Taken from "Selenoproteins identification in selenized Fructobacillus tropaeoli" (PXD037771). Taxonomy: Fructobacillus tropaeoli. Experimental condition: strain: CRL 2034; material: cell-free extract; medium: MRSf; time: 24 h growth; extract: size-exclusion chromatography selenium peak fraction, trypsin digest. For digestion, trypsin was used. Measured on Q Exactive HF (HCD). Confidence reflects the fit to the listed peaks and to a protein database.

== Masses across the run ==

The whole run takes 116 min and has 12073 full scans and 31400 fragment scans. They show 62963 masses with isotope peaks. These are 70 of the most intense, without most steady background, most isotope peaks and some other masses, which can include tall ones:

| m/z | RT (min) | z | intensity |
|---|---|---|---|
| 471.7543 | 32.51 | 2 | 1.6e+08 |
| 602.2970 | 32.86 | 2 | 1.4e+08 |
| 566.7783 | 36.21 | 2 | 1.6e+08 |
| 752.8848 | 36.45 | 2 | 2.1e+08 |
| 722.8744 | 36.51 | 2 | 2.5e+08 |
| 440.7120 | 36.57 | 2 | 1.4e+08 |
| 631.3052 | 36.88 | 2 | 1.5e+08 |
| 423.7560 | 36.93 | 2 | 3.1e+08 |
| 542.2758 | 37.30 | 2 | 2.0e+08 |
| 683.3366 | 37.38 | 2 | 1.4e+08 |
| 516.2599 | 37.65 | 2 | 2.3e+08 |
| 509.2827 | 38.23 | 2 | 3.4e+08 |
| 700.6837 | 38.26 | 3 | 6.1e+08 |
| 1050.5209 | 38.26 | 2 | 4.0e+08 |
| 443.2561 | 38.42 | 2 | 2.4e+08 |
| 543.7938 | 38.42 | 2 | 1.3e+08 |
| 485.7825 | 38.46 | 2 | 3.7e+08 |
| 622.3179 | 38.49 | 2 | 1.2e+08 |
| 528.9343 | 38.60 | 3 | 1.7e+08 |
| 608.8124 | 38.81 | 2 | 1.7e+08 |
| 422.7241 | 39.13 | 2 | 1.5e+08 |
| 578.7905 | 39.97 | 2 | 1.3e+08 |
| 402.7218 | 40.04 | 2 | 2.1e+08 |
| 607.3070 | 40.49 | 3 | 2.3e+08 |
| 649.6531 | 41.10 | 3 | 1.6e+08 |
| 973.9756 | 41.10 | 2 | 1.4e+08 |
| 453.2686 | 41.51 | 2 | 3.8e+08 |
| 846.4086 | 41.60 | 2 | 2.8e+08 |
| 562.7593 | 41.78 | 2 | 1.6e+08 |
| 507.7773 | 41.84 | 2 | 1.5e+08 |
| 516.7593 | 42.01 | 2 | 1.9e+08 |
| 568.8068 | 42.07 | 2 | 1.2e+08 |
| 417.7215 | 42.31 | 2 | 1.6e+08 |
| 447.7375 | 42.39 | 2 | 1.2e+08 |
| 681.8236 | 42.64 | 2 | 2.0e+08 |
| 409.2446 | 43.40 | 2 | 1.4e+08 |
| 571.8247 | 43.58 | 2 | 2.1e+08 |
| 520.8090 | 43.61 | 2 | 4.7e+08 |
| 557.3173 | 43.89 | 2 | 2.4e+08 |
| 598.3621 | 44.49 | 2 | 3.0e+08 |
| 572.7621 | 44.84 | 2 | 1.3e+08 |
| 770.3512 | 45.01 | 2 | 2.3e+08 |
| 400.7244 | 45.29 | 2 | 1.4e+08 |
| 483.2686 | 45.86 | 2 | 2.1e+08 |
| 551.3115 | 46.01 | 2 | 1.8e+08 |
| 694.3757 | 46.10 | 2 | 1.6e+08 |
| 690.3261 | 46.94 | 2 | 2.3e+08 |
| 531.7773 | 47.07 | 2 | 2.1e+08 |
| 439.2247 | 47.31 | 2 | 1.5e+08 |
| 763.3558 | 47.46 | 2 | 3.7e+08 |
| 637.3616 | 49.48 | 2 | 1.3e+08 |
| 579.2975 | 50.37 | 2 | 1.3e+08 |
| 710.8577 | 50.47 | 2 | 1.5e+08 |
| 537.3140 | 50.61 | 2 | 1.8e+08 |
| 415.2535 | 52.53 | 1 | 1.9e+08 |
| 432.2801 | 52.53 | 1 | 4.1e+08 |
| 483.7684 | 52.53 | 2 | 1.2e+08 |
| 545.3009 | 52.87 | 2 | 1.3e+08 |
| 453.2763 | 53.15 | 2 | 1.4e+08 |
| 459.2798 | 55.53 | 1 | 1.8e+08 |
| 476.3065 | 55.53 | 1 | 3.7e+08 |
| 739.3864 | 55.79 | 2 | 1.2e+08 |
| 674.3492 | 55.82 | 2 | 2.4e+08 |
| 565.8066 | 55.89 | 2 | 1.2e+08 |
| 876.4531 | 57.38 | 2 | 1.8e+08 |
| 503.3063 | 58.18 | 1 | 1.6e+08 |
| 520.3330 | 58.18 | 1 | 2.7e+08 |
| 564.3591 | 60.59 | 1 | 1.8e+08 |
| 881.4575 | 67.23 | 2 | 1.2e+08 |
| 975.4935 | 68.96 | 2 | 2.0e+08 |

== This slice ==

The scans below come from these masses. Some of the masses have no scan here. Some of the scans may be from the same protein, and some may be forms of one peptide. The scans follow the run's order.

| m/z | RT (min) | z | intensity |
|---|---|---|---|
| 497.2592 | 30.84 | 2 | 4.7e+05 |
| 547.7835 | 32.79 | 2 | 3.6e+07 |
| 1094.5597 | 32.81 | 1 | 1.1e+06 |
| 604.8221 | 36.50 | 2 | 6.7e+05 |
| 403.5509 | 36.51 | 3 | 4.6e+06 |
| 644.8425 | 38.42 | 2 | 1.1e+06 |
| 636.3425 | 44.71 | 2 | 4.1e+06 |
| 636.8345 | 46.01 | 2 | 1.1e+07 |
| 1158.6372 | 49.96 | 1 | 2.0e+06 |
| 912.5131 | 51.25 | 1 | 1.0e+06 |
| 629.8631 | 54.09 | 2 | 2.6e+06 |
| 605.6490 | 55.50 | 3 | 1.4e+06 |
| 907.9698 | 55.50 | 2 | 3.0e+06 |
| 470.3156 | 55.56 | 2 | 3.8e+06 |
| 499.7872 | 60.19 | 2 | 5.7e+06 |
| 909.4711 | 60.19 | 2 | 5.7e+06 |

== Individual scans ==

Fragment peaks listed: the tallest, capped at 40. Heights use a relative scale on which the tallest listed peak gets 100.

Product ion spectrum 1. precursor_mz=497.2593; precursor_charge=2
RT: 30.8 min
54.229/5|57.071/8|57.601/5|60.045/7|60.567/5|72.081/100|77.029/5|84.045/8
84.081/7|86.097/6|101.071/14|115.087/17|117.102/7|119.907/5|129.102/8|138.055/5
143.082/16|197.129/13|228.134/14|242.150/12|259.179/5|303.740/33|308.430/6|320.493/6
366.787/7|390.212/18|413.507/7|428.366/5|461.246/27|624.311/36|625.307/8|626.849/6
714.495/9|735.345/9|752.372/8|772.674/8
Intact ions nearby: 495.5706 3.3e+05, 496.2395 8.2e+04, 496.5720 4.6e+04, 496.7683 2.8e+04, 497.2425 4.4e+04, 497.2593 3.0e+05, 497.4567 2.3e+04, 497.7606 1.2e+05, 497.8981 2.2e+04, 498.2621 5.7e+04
Ranking:
1. AAVQYAGTGR [0.99]
Protein: Small ribosomal subunit protein uS9 (rpsI, A0A3F3HGJ4)
Ion assignments: {"V immonium": 72.081, "Q-NH3 immonium": 84.045, "Q immonium": 101.071, "a2": 115.087, "b2": 143.082, "internal VQ": 228.134, "b3": 242.150, "y4": 390.212, "y5": 461.246, "y6": 624.311, "y7-NH3": 735.345, "y7": 752.372}

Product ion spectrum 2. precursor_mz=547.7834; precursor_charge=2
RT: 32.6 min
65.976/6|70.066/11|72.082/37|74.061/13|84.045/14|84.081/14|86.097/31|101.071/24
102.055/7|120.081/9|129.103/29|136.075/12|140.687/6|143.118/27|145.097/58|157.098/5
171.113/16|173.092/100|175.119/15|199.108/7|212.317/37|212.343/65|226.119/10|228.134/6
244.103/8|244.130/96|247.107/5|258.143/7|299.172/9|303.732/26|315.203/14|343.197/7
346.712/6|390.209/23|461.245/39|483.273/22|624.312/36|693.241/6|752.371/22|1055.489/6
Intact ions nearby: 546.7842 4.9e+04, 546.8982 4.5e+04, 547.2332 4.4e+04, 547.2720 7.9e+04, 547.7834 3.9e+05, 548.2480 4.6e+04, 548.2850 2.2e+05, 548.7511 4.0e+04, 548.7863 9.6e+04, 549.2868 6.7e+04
Against scan 1, the neutral mass is about 101.05 Da heavier. The peaks in common include that scan's y4, y5, y6 and y7. Moved by the same mass: scan 1's b2 to 244.130 (b3 here), b3 to 343.197 (b4 here).
Ranking:
1. TAAVQYAGTGR [0.99]
Protein: Small ribosomal subunit protein uS9 (rpsI, A0A3F3HGJ4)
Ion assignments: {"V immonium": 72.082, "a1": 74.061, "Q-NH3 immonium": 84.045, "Q immonium": 101.071, "Y immonium": 136.075, "internal AV-CO": 143.118, "a2": 145.097, "internal AV": 171.113, "b2": 173.092, "y1": 175.119, "b3-H2O": 226.119, "internal VQ": 228.134, "b3": 244.130, "internal AVQ": 299.172, "a4": 315.203, "b4": 343.197, "y4": 390.209, "y5": 461.245, "y6": 624.312, "y7": 752.371}

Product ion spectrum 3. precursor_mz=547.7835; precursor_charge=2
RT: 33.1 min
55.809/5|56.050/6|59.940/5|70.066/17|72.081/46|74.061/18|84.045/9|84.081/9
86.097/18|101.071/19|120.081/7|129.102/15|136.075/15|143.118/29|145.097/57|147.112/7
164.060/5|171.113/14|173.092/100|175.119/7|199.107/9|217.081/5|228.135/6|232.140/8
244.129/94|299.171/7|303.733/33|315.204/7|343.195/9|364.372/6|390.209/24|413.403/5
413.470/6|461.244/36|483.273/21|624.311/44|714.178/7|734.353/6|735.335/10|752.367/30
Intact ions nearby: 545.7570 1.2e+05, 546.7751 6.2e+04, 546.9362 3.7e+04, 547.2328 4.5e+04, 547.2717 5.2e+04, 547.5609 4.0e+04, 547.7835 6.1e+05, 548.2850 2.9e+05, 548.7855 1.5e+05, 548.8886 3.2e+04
The same precursor as scan 2 and at about the same time. Recurring here: that scan's b2, b3, b4, y1, y4, y5, y6 and y7.
Ranking:
1. TAAVQYAGTGR [0.99]
Protein: Small ribosomal subunit protein uS9 (rpsI, A0A3F3HGJ4)
Ion assignments: {"V immonium": 72.081, "a1": 74.061, "Q-NH3 immonium": 84.045, "Q immonium": 101.071, "Y immonium": 136.075, "internal AV-CO": 143.118, "a2": 145.097, "internal AV": 171.113, "b2": 173.092, "y1": 175.119, "internal VQ": 228.135, "y2": 232.140, "b3": 244.129, "internal AVQ": 299.171, "a4": 315.204, "b4": 343.195, "y4": 390.209, "y5": 461.244, "y6": 624.311, "y7-H2O": 734.353, "y7-NH3": 735.335, "y7": 752.367}

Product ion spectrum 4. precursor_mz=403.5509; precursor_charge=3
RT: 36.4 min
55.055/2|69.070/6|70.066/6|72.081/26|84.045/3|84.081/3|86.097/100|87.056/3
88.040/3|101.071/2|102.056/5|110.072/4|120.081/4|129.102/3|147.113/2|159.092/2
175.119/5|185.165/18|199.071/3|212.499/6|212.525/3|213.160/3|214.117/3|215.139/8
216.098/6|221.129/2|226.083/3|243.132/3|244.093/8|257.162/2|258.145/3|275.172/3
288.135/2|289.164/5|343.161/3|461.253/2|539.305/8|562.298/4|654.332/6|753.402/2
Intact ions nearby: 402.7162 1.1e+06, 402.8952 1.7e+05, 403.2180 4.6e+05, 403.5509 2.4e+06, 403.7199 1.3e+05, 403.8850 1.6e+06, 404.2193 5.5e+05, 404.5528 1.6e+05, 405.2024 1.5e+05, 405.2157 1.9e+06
Ranking:
1. IVNEVDHINR [0.99]
Protein: GMP synthase [glutamine-hydrolyzing] (guaA, A0ABN9YSB5)
Ion assignments: {"V immonium": 72.081, "E-H2O immonium": 84.045, "L/I immonium": 86.097, "N immonium": 87.056, "D immonium": 88.040, "E immonium": 102.056, "H immonium": 110.072, "y1": 175.119, "a2": 185.165, "b2": 213.160, "internal VN": 214.117, "internal NE-CO": 216.098, "internal NE-H2O": 226.083, "internal NE": 244.093, "y2": 289.164, "internal VNE": 343.161, "y4": 539.305, "y5": 654.332, "y6": 753.402}

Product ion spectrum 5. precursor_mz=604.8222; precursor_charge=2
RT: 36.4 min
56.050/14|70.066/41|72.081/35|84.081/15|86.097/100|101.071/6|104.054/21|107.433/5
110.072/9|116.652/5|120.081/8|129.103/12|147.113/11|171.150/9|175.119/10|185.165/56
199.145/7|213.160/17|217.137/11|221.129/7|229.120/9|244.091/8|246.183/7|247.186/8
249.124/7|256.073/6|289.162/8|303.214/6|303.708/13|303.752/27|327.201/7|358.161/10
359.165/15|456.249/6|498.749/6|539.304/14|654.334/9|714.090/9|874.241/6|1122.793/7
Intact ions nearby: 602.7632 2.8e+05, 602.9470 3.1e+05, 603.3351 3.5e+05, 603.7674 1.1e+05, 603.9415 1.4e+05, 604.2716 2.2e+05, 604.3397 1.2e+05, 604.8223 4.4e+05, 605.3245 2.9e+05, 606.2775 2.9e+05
The same neutral mass as scan 4, in a different charge state and at about the same time. Shared peaks include scan 4's b2, y1, y2, y4 and y5.
Ranking:
1. IVNEVDHINR [0.99]
Protein: GMP synthase [glutamine-hydrolyzing] (guaA, A0ABN9YSB5)
Ion assignments: {"V immonium": 72.081, "L/I immonium": 86.097, "H immonium": 110.072, "y1": 175.119, "a2": 185.165, "b2": 213.160, "internal EV": 229.120, "internal NE": 244.091, "y2": 289.162, "b3": 327.201, "b4": 456.249, "y8++": 498.749, "y4": 539.304, "y5": 654.334}

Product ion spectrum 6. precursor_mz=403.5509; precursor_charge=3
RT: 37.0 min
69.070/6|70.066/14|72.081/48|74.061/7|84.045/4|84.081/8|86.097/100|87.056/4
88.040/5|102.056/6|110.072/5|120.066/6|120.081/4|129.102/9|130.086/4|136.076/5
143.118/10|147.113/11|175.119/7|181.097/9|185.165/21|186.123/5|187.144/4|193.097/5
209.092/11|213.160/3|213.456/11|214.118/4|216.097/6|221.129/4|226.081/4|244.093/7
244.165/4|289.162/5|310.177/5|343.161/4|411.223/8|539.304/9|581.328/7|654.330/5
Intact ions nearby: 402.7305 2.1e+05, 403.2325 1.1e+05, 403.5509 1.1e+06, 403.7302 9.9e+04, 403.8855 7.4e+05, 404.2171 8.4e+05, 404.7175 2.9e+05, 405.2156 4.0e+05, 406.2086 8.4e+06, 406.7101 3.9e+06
The same precursor as scan 4. The peaks in common include scan 4's b2, y1, y2, y4 and y5.
Ranking:
1. IVNEVDHINR [0.98]
Protein: GMP synthase [glutamine-hydrolyzing] (guaA, A0ABN9YSB5)
Ion assignments: {"V immonium": 72.081, "E-H2O immonium": 84.045, "L/I immonium": 86.097, "N immonium": 87.056, "D immonium": 88.040, "E immonium": 102.056, "H immonium": 110.072, "y1": 175.119, "a2": 185.165, "internal VN-CO": 186.123, "b2": 213.160, "internal VN": 214.118, "internal NE-CO": 216.097, "internal NE-H2O": 226.081, "internal NE": 244.093, "y2": 289.162, "b3-NH3": 310.177, "internal VNE": 343.161, "y4": 539.304, "y5": 654.330}

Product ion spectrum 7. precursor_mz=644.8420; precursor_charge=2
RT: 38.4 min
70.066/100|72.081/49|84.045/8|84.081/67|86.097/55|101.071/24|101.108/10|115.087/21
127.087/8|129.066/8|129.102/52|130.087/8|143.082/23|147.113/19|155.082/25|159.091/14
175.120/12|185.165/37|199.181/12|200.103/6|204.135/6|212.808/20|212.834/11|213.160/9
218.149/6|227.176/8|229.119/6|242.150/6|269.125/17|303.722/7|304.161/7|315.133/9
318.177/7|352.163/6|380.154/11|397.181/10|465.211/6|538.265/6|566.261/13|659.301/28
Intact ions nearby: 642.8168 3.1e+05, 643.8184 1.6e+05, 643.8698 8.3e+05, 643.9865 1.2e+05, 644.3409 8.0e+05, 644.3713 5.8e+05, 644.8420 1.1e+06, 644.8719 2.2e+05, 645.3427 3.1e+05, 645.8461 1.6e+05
Ranking:
1. LVPGNGAITM[Oxidation]NGK selected as M+1 [0.90]
Protein: Small ribosomal subunit protein uS9 (rpsI, A0A3F3HGJ4)
Ion assignments: {"P immonium": 70.066, "V immonium": 72.081, "K-NH3 immonium": 84.081, "L/I immonium": 86.097, "internal GA-CO": 101.071, "K immonium": 101.108, "internal PG-CO": 127.087, "internal GA": 129.066, "y1-H2O": 129.102, "y1-NH3": 130.087, "y1": 147.113, "internal PG": 155.082, "a2": 185.165, "y2": 204.135, "b2": 213.160, "internal GAI": 242.150, "internal PGN": 269.125, "y3": 318.177, "internal PGNGA": 397.181, "y4": 465.211, "y11++": 538.265, "y5": 566.261}

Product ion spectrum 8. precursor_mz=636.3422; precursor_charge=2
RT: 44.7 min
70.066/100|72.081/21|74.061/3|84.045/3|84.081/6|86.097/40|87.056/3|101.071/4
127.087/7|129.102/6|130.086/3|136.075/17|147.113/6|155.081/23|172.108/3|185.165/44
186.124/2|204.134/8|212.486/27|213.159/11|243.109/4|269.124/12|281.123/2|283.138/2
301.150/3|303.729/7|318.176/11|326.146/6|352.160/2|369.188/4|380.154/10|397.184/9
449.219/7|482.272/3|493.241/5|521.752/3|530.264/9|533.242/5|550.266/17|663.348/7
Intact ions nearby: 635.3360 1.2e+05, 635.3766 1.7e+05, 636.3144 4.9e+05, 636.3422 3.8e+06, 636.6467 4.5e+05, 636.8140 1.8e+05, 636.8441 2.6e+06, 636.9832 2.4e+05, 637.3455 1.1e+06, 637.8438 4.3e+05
Ranking:
1. LVPGNGAITMNGK [0.99]
Protein: Small ribosomal subunit protein uS9 (rpsI, A0A3F3HGJ4)
Ion assignments: {"P immonium": 70.066, "V immonium": 72.081, "T immonium": 74.061, "K-NH3 immonium": 84.081, "L/I immonium": 86.097, "N immonium": 87.056, "internal PG-CO": 127.087, "y1-H2O": 129.102, "y1-NH3": 130.086, "y1": 147.113, "internal PG": 155.081, "a2": 185.165, "y2-H2O": 186.124, "y2": 204.134, "b2": 213.159, "internal NGA": 243.109, "internal PGN": 269.124, "y3-NH3": 301.150, "y3": 318.176, "internal PGNG": 326.146, "internal PGNGA": 397.184, "y4": 449.219, "y11-NH3++": 521.752, "y11++": 530.264, "y5-NH3": 533.242, "y5": 550.266, "y6": 663.348}

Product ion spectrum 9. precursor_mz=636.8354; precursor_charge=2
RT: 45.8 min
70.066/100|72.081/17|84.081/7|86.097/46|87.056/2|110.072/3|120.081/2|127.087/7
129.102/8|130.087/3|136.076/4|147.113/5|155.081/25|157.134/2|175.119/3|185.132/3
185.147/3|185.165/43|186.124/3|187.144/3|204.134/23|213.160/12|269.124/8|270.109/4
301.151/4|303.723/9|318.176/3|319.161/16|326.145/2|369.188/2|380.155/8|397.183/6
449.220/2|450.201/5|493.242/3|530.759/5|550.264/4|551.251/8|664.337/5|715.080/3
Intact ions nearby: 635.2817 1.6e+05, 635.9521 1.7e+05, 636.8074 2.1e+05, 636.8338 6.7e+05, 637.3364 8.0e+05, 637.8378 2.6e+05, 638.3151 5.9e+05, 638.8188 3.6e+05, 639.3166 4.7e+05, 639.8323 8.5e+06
Compared with scan 8, this peptide measures about 0.99 Da heavier. Shared peaks include that scan's b2, y1 and y2. Moved by the same mass, divided by the ion's charge: scan 8's y3 to 319.161, y4 to 450.201, y5 to 551.251, y6 to 664.337, y11++ to 530.759.
Ranking:
1. LVPGNGAITMN[Deamidated]GK [0.98]
Protein: Small ribosomal subunit protein uS9 (rpsI, A0A3F3HGJ4)
Ion assignments: {"P immonium": 70.066, "V immonium": 72.081, "K-NH3 immonium": 84.081, "L/I immonium": 86.097, "N immonium": 87.056, "internal PG-CO": 127.087, "y1-H2O": 129.102, "y1-NH3": 130.087, "y1": 147.113, "internal PG": 155.081, "a2": 185.165, "y2-H2O": 186.124, "y2": 204.134, "b2": 213.160, "internal PGN": 269.124, "y3-H2O": 301.151, "y3": 319.161, "internal PGNG": 326.145, "internal PGNGA": 397.183, "y4": 450.201, "y11++": 530.759, "y5": 551.251, "y6": 664.337}

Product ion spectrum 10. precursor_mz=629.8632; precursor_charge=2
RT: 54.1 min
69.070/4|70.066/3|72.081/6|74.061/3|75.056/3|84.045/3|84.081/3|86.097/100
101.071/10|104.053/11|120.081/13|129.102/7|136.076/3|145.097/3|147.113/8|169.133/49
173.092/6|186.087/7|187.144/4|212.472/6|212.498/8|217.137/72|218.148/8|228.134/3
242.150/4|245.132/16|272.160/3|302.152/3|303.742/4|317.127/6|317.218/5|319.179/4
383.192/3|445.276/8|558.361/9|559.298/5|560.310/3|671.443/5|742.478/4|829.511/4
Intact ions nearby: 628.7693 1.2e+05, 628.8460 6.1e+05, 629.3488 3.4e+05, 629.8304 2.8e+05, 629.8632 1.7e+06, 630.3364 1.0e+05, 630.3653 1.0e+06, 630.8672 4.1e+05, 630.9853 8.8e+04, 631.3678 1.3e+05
Ranking:
1. IMGQSAILQVAK [0.99]
Protein: Phage capsid-like C-terminal domain-containing protein (FTRO_0130200, A0A3F3HBW3)
Ion assignments: {"V immonium": 72.081, "Q-NH3 immonium": 84.045, "K-NH3 immonium": 84.081, "L/I immonium": 86.097, "Q immonium": 101.071, "M immonium": 104.053, "y1-H2O": 129.102, "y1": 147.113, "internal GQ": 186.087, "a2": 217.137, "y2": 218.148, "internal QV": 228.134, "internal LQ": 242.150, "b2": 245.132, "internal SAI": 272.160, "b3": 302.152, "internal MGQ": 317.127, "y3": 317.218, "y4": 445.276, "y5": 558.361, "y6": 671.443, "y7": 742.478, "y8": 829.511}

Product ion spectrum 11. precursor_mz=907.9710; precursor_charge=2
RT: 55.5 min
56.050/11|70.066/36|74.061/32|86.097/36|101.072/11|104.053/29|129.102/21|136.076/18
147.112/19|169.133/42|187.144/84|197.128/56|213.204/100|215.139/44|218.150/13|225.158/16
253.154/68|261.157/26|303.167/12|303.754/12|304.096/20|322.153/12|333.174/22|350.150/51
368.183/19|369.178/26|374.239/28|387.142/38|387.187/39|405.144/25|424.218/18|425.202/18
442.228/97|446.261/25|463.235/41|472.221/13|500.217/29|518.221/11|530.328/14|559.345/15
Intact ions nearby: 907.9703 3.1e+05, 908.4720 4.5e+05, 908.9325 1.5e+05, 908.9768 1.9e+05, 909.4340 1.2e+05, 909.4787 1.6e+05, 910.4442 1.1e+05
Ranking:
1. TLDGMPVVDTQQGVLNK [0.90]
Protein: Phage capsid-like C-terminal domain-containing protein (FTRO_0130200, A0A3F3HBW3)
Ion assignments: {"P immonium": 70.066, "a1": 74.061, "L/I immonium": 86.097, "Q immonium": 101.072, "M immonium": 104.053, "y1-H2O": 129.102, "y1": 147.112, "a2": 187.144, "b2-H2O": 197.128, "b2": 215.139, "y2": 261.157, "internal DGM": 304.096, "b4-H2O": 369.178, "y3": 374.239, "b4": 387.187, "b5-H2O": 500.217, "b5": 518.221, "y5": 530.328}

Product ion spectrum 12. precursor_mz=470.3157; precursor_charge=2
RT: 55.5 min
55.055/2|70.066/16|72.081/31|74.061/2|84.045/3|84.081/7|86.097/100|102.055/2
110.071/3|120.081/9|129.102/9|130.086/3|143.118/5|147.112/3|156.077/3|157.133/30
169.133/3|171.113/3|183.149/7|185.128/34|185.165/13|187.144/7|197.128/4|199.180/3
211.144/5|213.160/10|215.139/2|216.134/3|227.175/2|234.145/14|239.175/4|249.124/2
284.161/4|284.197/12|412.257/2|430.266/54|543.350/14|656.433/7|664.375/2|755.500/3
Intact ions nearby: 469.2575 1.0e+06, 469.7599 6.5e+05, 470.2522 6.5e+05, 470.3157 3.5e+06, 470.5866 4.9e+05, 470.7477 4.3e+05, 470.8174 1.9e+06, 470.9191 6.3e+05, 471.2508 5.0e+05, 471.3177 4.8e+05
Ranking:
1. LAVIIPVSK [0.99]
Protein: Phage capsid-like C-terminal domain-containing protein (FTRO_0130200, A0A3F3HBW3)
Ion assignments: {"P immonium": 70.066, "V immonium": 72.081, "K-NH3 immonium": 84.081, "L/I immonium": 86.097, "y1-H2O": 129.102, "y1-NH3": 130.086, "internal AV-CO": 143.118, "y1": 147.112, "a2": 157.133, "internal PV-CO": 169.133, "internal AV": 171.113, "internal IP-CO": 183.149, "b2": 185.128, "internal VI-CO": 185.165, "internal PV": 197.128, "internal II-CO": 199.180, "internal IP": 211.144, "internal VI": 213.160, "y2-H2O": 216.134, "internal II": 227.175, "y2": 234.145, "internal PVS": 284.161, "b3": 284.197, "y4-H2O": 412.257, "y4": 430.266, "y5": 543.350, "y6": 656.433, "y7": 755.500}

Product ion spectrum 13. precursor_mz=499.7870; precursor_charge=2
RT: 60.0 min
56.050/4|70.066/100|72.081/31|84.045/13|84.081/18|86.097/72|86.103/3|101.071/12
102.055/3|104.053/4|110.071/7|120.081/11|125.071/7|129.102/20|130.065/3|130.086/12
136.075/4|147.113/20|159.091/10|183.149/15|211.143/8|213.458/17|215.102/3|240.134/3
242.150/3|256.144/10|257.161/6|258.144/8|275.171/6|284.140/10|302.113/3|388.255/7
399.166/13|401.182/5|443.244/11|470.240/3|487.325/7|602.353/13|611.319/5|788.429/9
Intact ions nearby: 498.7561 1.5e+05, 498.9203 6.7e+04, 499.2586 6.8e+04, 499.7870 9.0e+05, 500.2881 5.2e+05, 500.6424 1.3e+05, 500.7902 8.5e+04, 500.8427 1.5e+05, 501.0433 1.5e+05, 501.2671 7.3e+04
Ranking:
1. LPWDVLQK [0.99]
Protein: GMP synthase [glutamine-hydrolyzing] (guaA, A0ABN9YSB5)
Ion assignments: {"P immonium": 70.066, "V immonium": 72.081, "Q-NH3 immonium": 84.045, "K-NH3 immonium": 84.081, "L/I immonium": 86.097, "Q immonium": 101.071, "y1-H2O": 129.102, "y1-NH3": 130.086, "y1": 147.113, "W immonium": 159.091, "a2": 183.149, "b2": 211.143, "internal DV": 215.102, "internal LQ": 242.150, "internal PW-CO": 256.144, "y2-H2O": 257.161, "y2-NH3": 258.144, "y2": 275.171, "internal PW": 284.140, "internal WD": 302.113, "y3": 388.255, "internal PWD": 399.166, "internal WDV": 401.182, "y7++": 443.244, "y4": 487.325, "y5": 602.353, "b5": 611.319, "y6": 788.429}

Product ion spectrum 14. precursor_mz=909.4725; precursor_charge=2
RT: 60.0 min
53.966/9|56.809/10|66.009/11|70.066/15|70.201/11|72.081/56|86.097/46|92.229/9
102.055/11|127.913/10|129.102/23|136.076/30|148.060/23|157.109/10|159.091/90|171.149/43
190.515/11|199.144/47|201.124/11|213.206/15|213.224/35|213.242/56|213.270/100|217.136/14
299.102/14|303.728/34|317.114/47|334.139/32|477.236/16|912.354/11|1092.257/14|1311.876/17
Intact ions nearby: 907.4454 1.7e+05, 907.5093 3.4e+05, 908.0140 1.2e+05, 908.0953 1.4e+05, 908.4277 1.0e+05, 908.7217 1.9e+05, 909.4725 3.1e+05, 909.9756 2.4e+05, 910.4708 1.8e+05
Ranking:
1. VVYDITAKPPATVEWE [0.90]
Protein: GMP synthase [glutamine-hydrolyzing] (guaA, A0ABN9YSB5)
Ion assignments: {"P immonium": 70.066, "V immonium": 72.081, "L/I immonium": 86.097, "E immonium": 102.055, "Y immonium": 136.076, "y1": 148.060, "W immonium": 159.091, "a2": 171.149, "b2": 199.144, "internal TV": 201.124, "y2": 334.139, "b4": 477.236}

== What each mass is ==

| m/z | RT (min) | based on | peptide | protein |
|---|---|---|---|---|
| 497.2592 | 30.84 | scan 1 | AAVQYAGTGR | rpsI |
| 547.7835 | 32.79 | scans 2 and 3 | TAAVQYAGTGR | rpsI |
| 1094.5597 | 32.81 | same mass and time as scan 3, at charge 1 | TAAVQYAGTGR | rpsI |
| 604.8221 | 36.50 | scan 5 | IVNEVDHINR | guaA |
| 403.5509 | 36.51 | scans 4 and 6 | IVNEVDHINR | guaA |
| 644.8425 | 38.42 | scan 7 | LVPGNGAITM[Oxidation]NGK selected as M+1 | rpsI |
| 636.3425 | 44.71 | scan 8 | LVPGNGAITMNGK | rpsI |
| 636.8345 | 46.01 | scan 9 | LVPGNGAITMN[Deamidated]GK | rpsI |
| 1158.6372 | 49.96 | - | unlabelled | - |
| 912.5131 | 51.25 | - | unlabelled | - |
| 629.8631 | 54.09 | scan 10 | IMGQSAILQVAK | Phage capsid-like C-terminal domain-containing protein (A0A3F3HBW3) |
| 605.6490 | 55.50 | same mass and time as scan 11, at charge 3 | TLDGMPVVDTQQGVLNK | Phage capsid-like C-terminal domain-containing protein (A0A3F3HBW3) |
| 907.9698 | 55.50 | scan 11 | TLDGMPVVDTQQGVLNK | Phage capsid-like C-terminal domain-containing protein (A0A3F3HBW3) |
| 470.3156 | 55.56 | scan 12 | LAVIIPVSK | Phage capsid-like C-terminal domain-containing protein (A0A3F3HBW3) |
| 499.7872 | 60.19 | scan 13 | LPWDVLQK | guaA |
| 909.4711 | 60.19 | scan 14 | VVYDITAKPPATVEWE | guaA |

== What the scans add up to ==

- Scans 1, 2, 3, 7, 8 and 9: 3 peptides of Small ribosomal subunit protein uS9 (rpsI, A0A3F3HGJ4). These scans cover residues 2-12 and 22-34 of its 131 residues.
- Scans 4, 5, 6, 13 and 14: 3 peptides of GMP synthase [glutamine-hydrolyzing] (guaA, A0ABN9YSB5). These scans cover residues 476-483 and 488-513 of its 513 residues.
- Scans 10, 11 and 12: 3 peptides of Phage capsid-like C-terminal domain-containing protein (FTRO_0130200, A0A3F3HBW3). These scans cover residues 28-39, 86-94 and 205-221 of its 327 residues.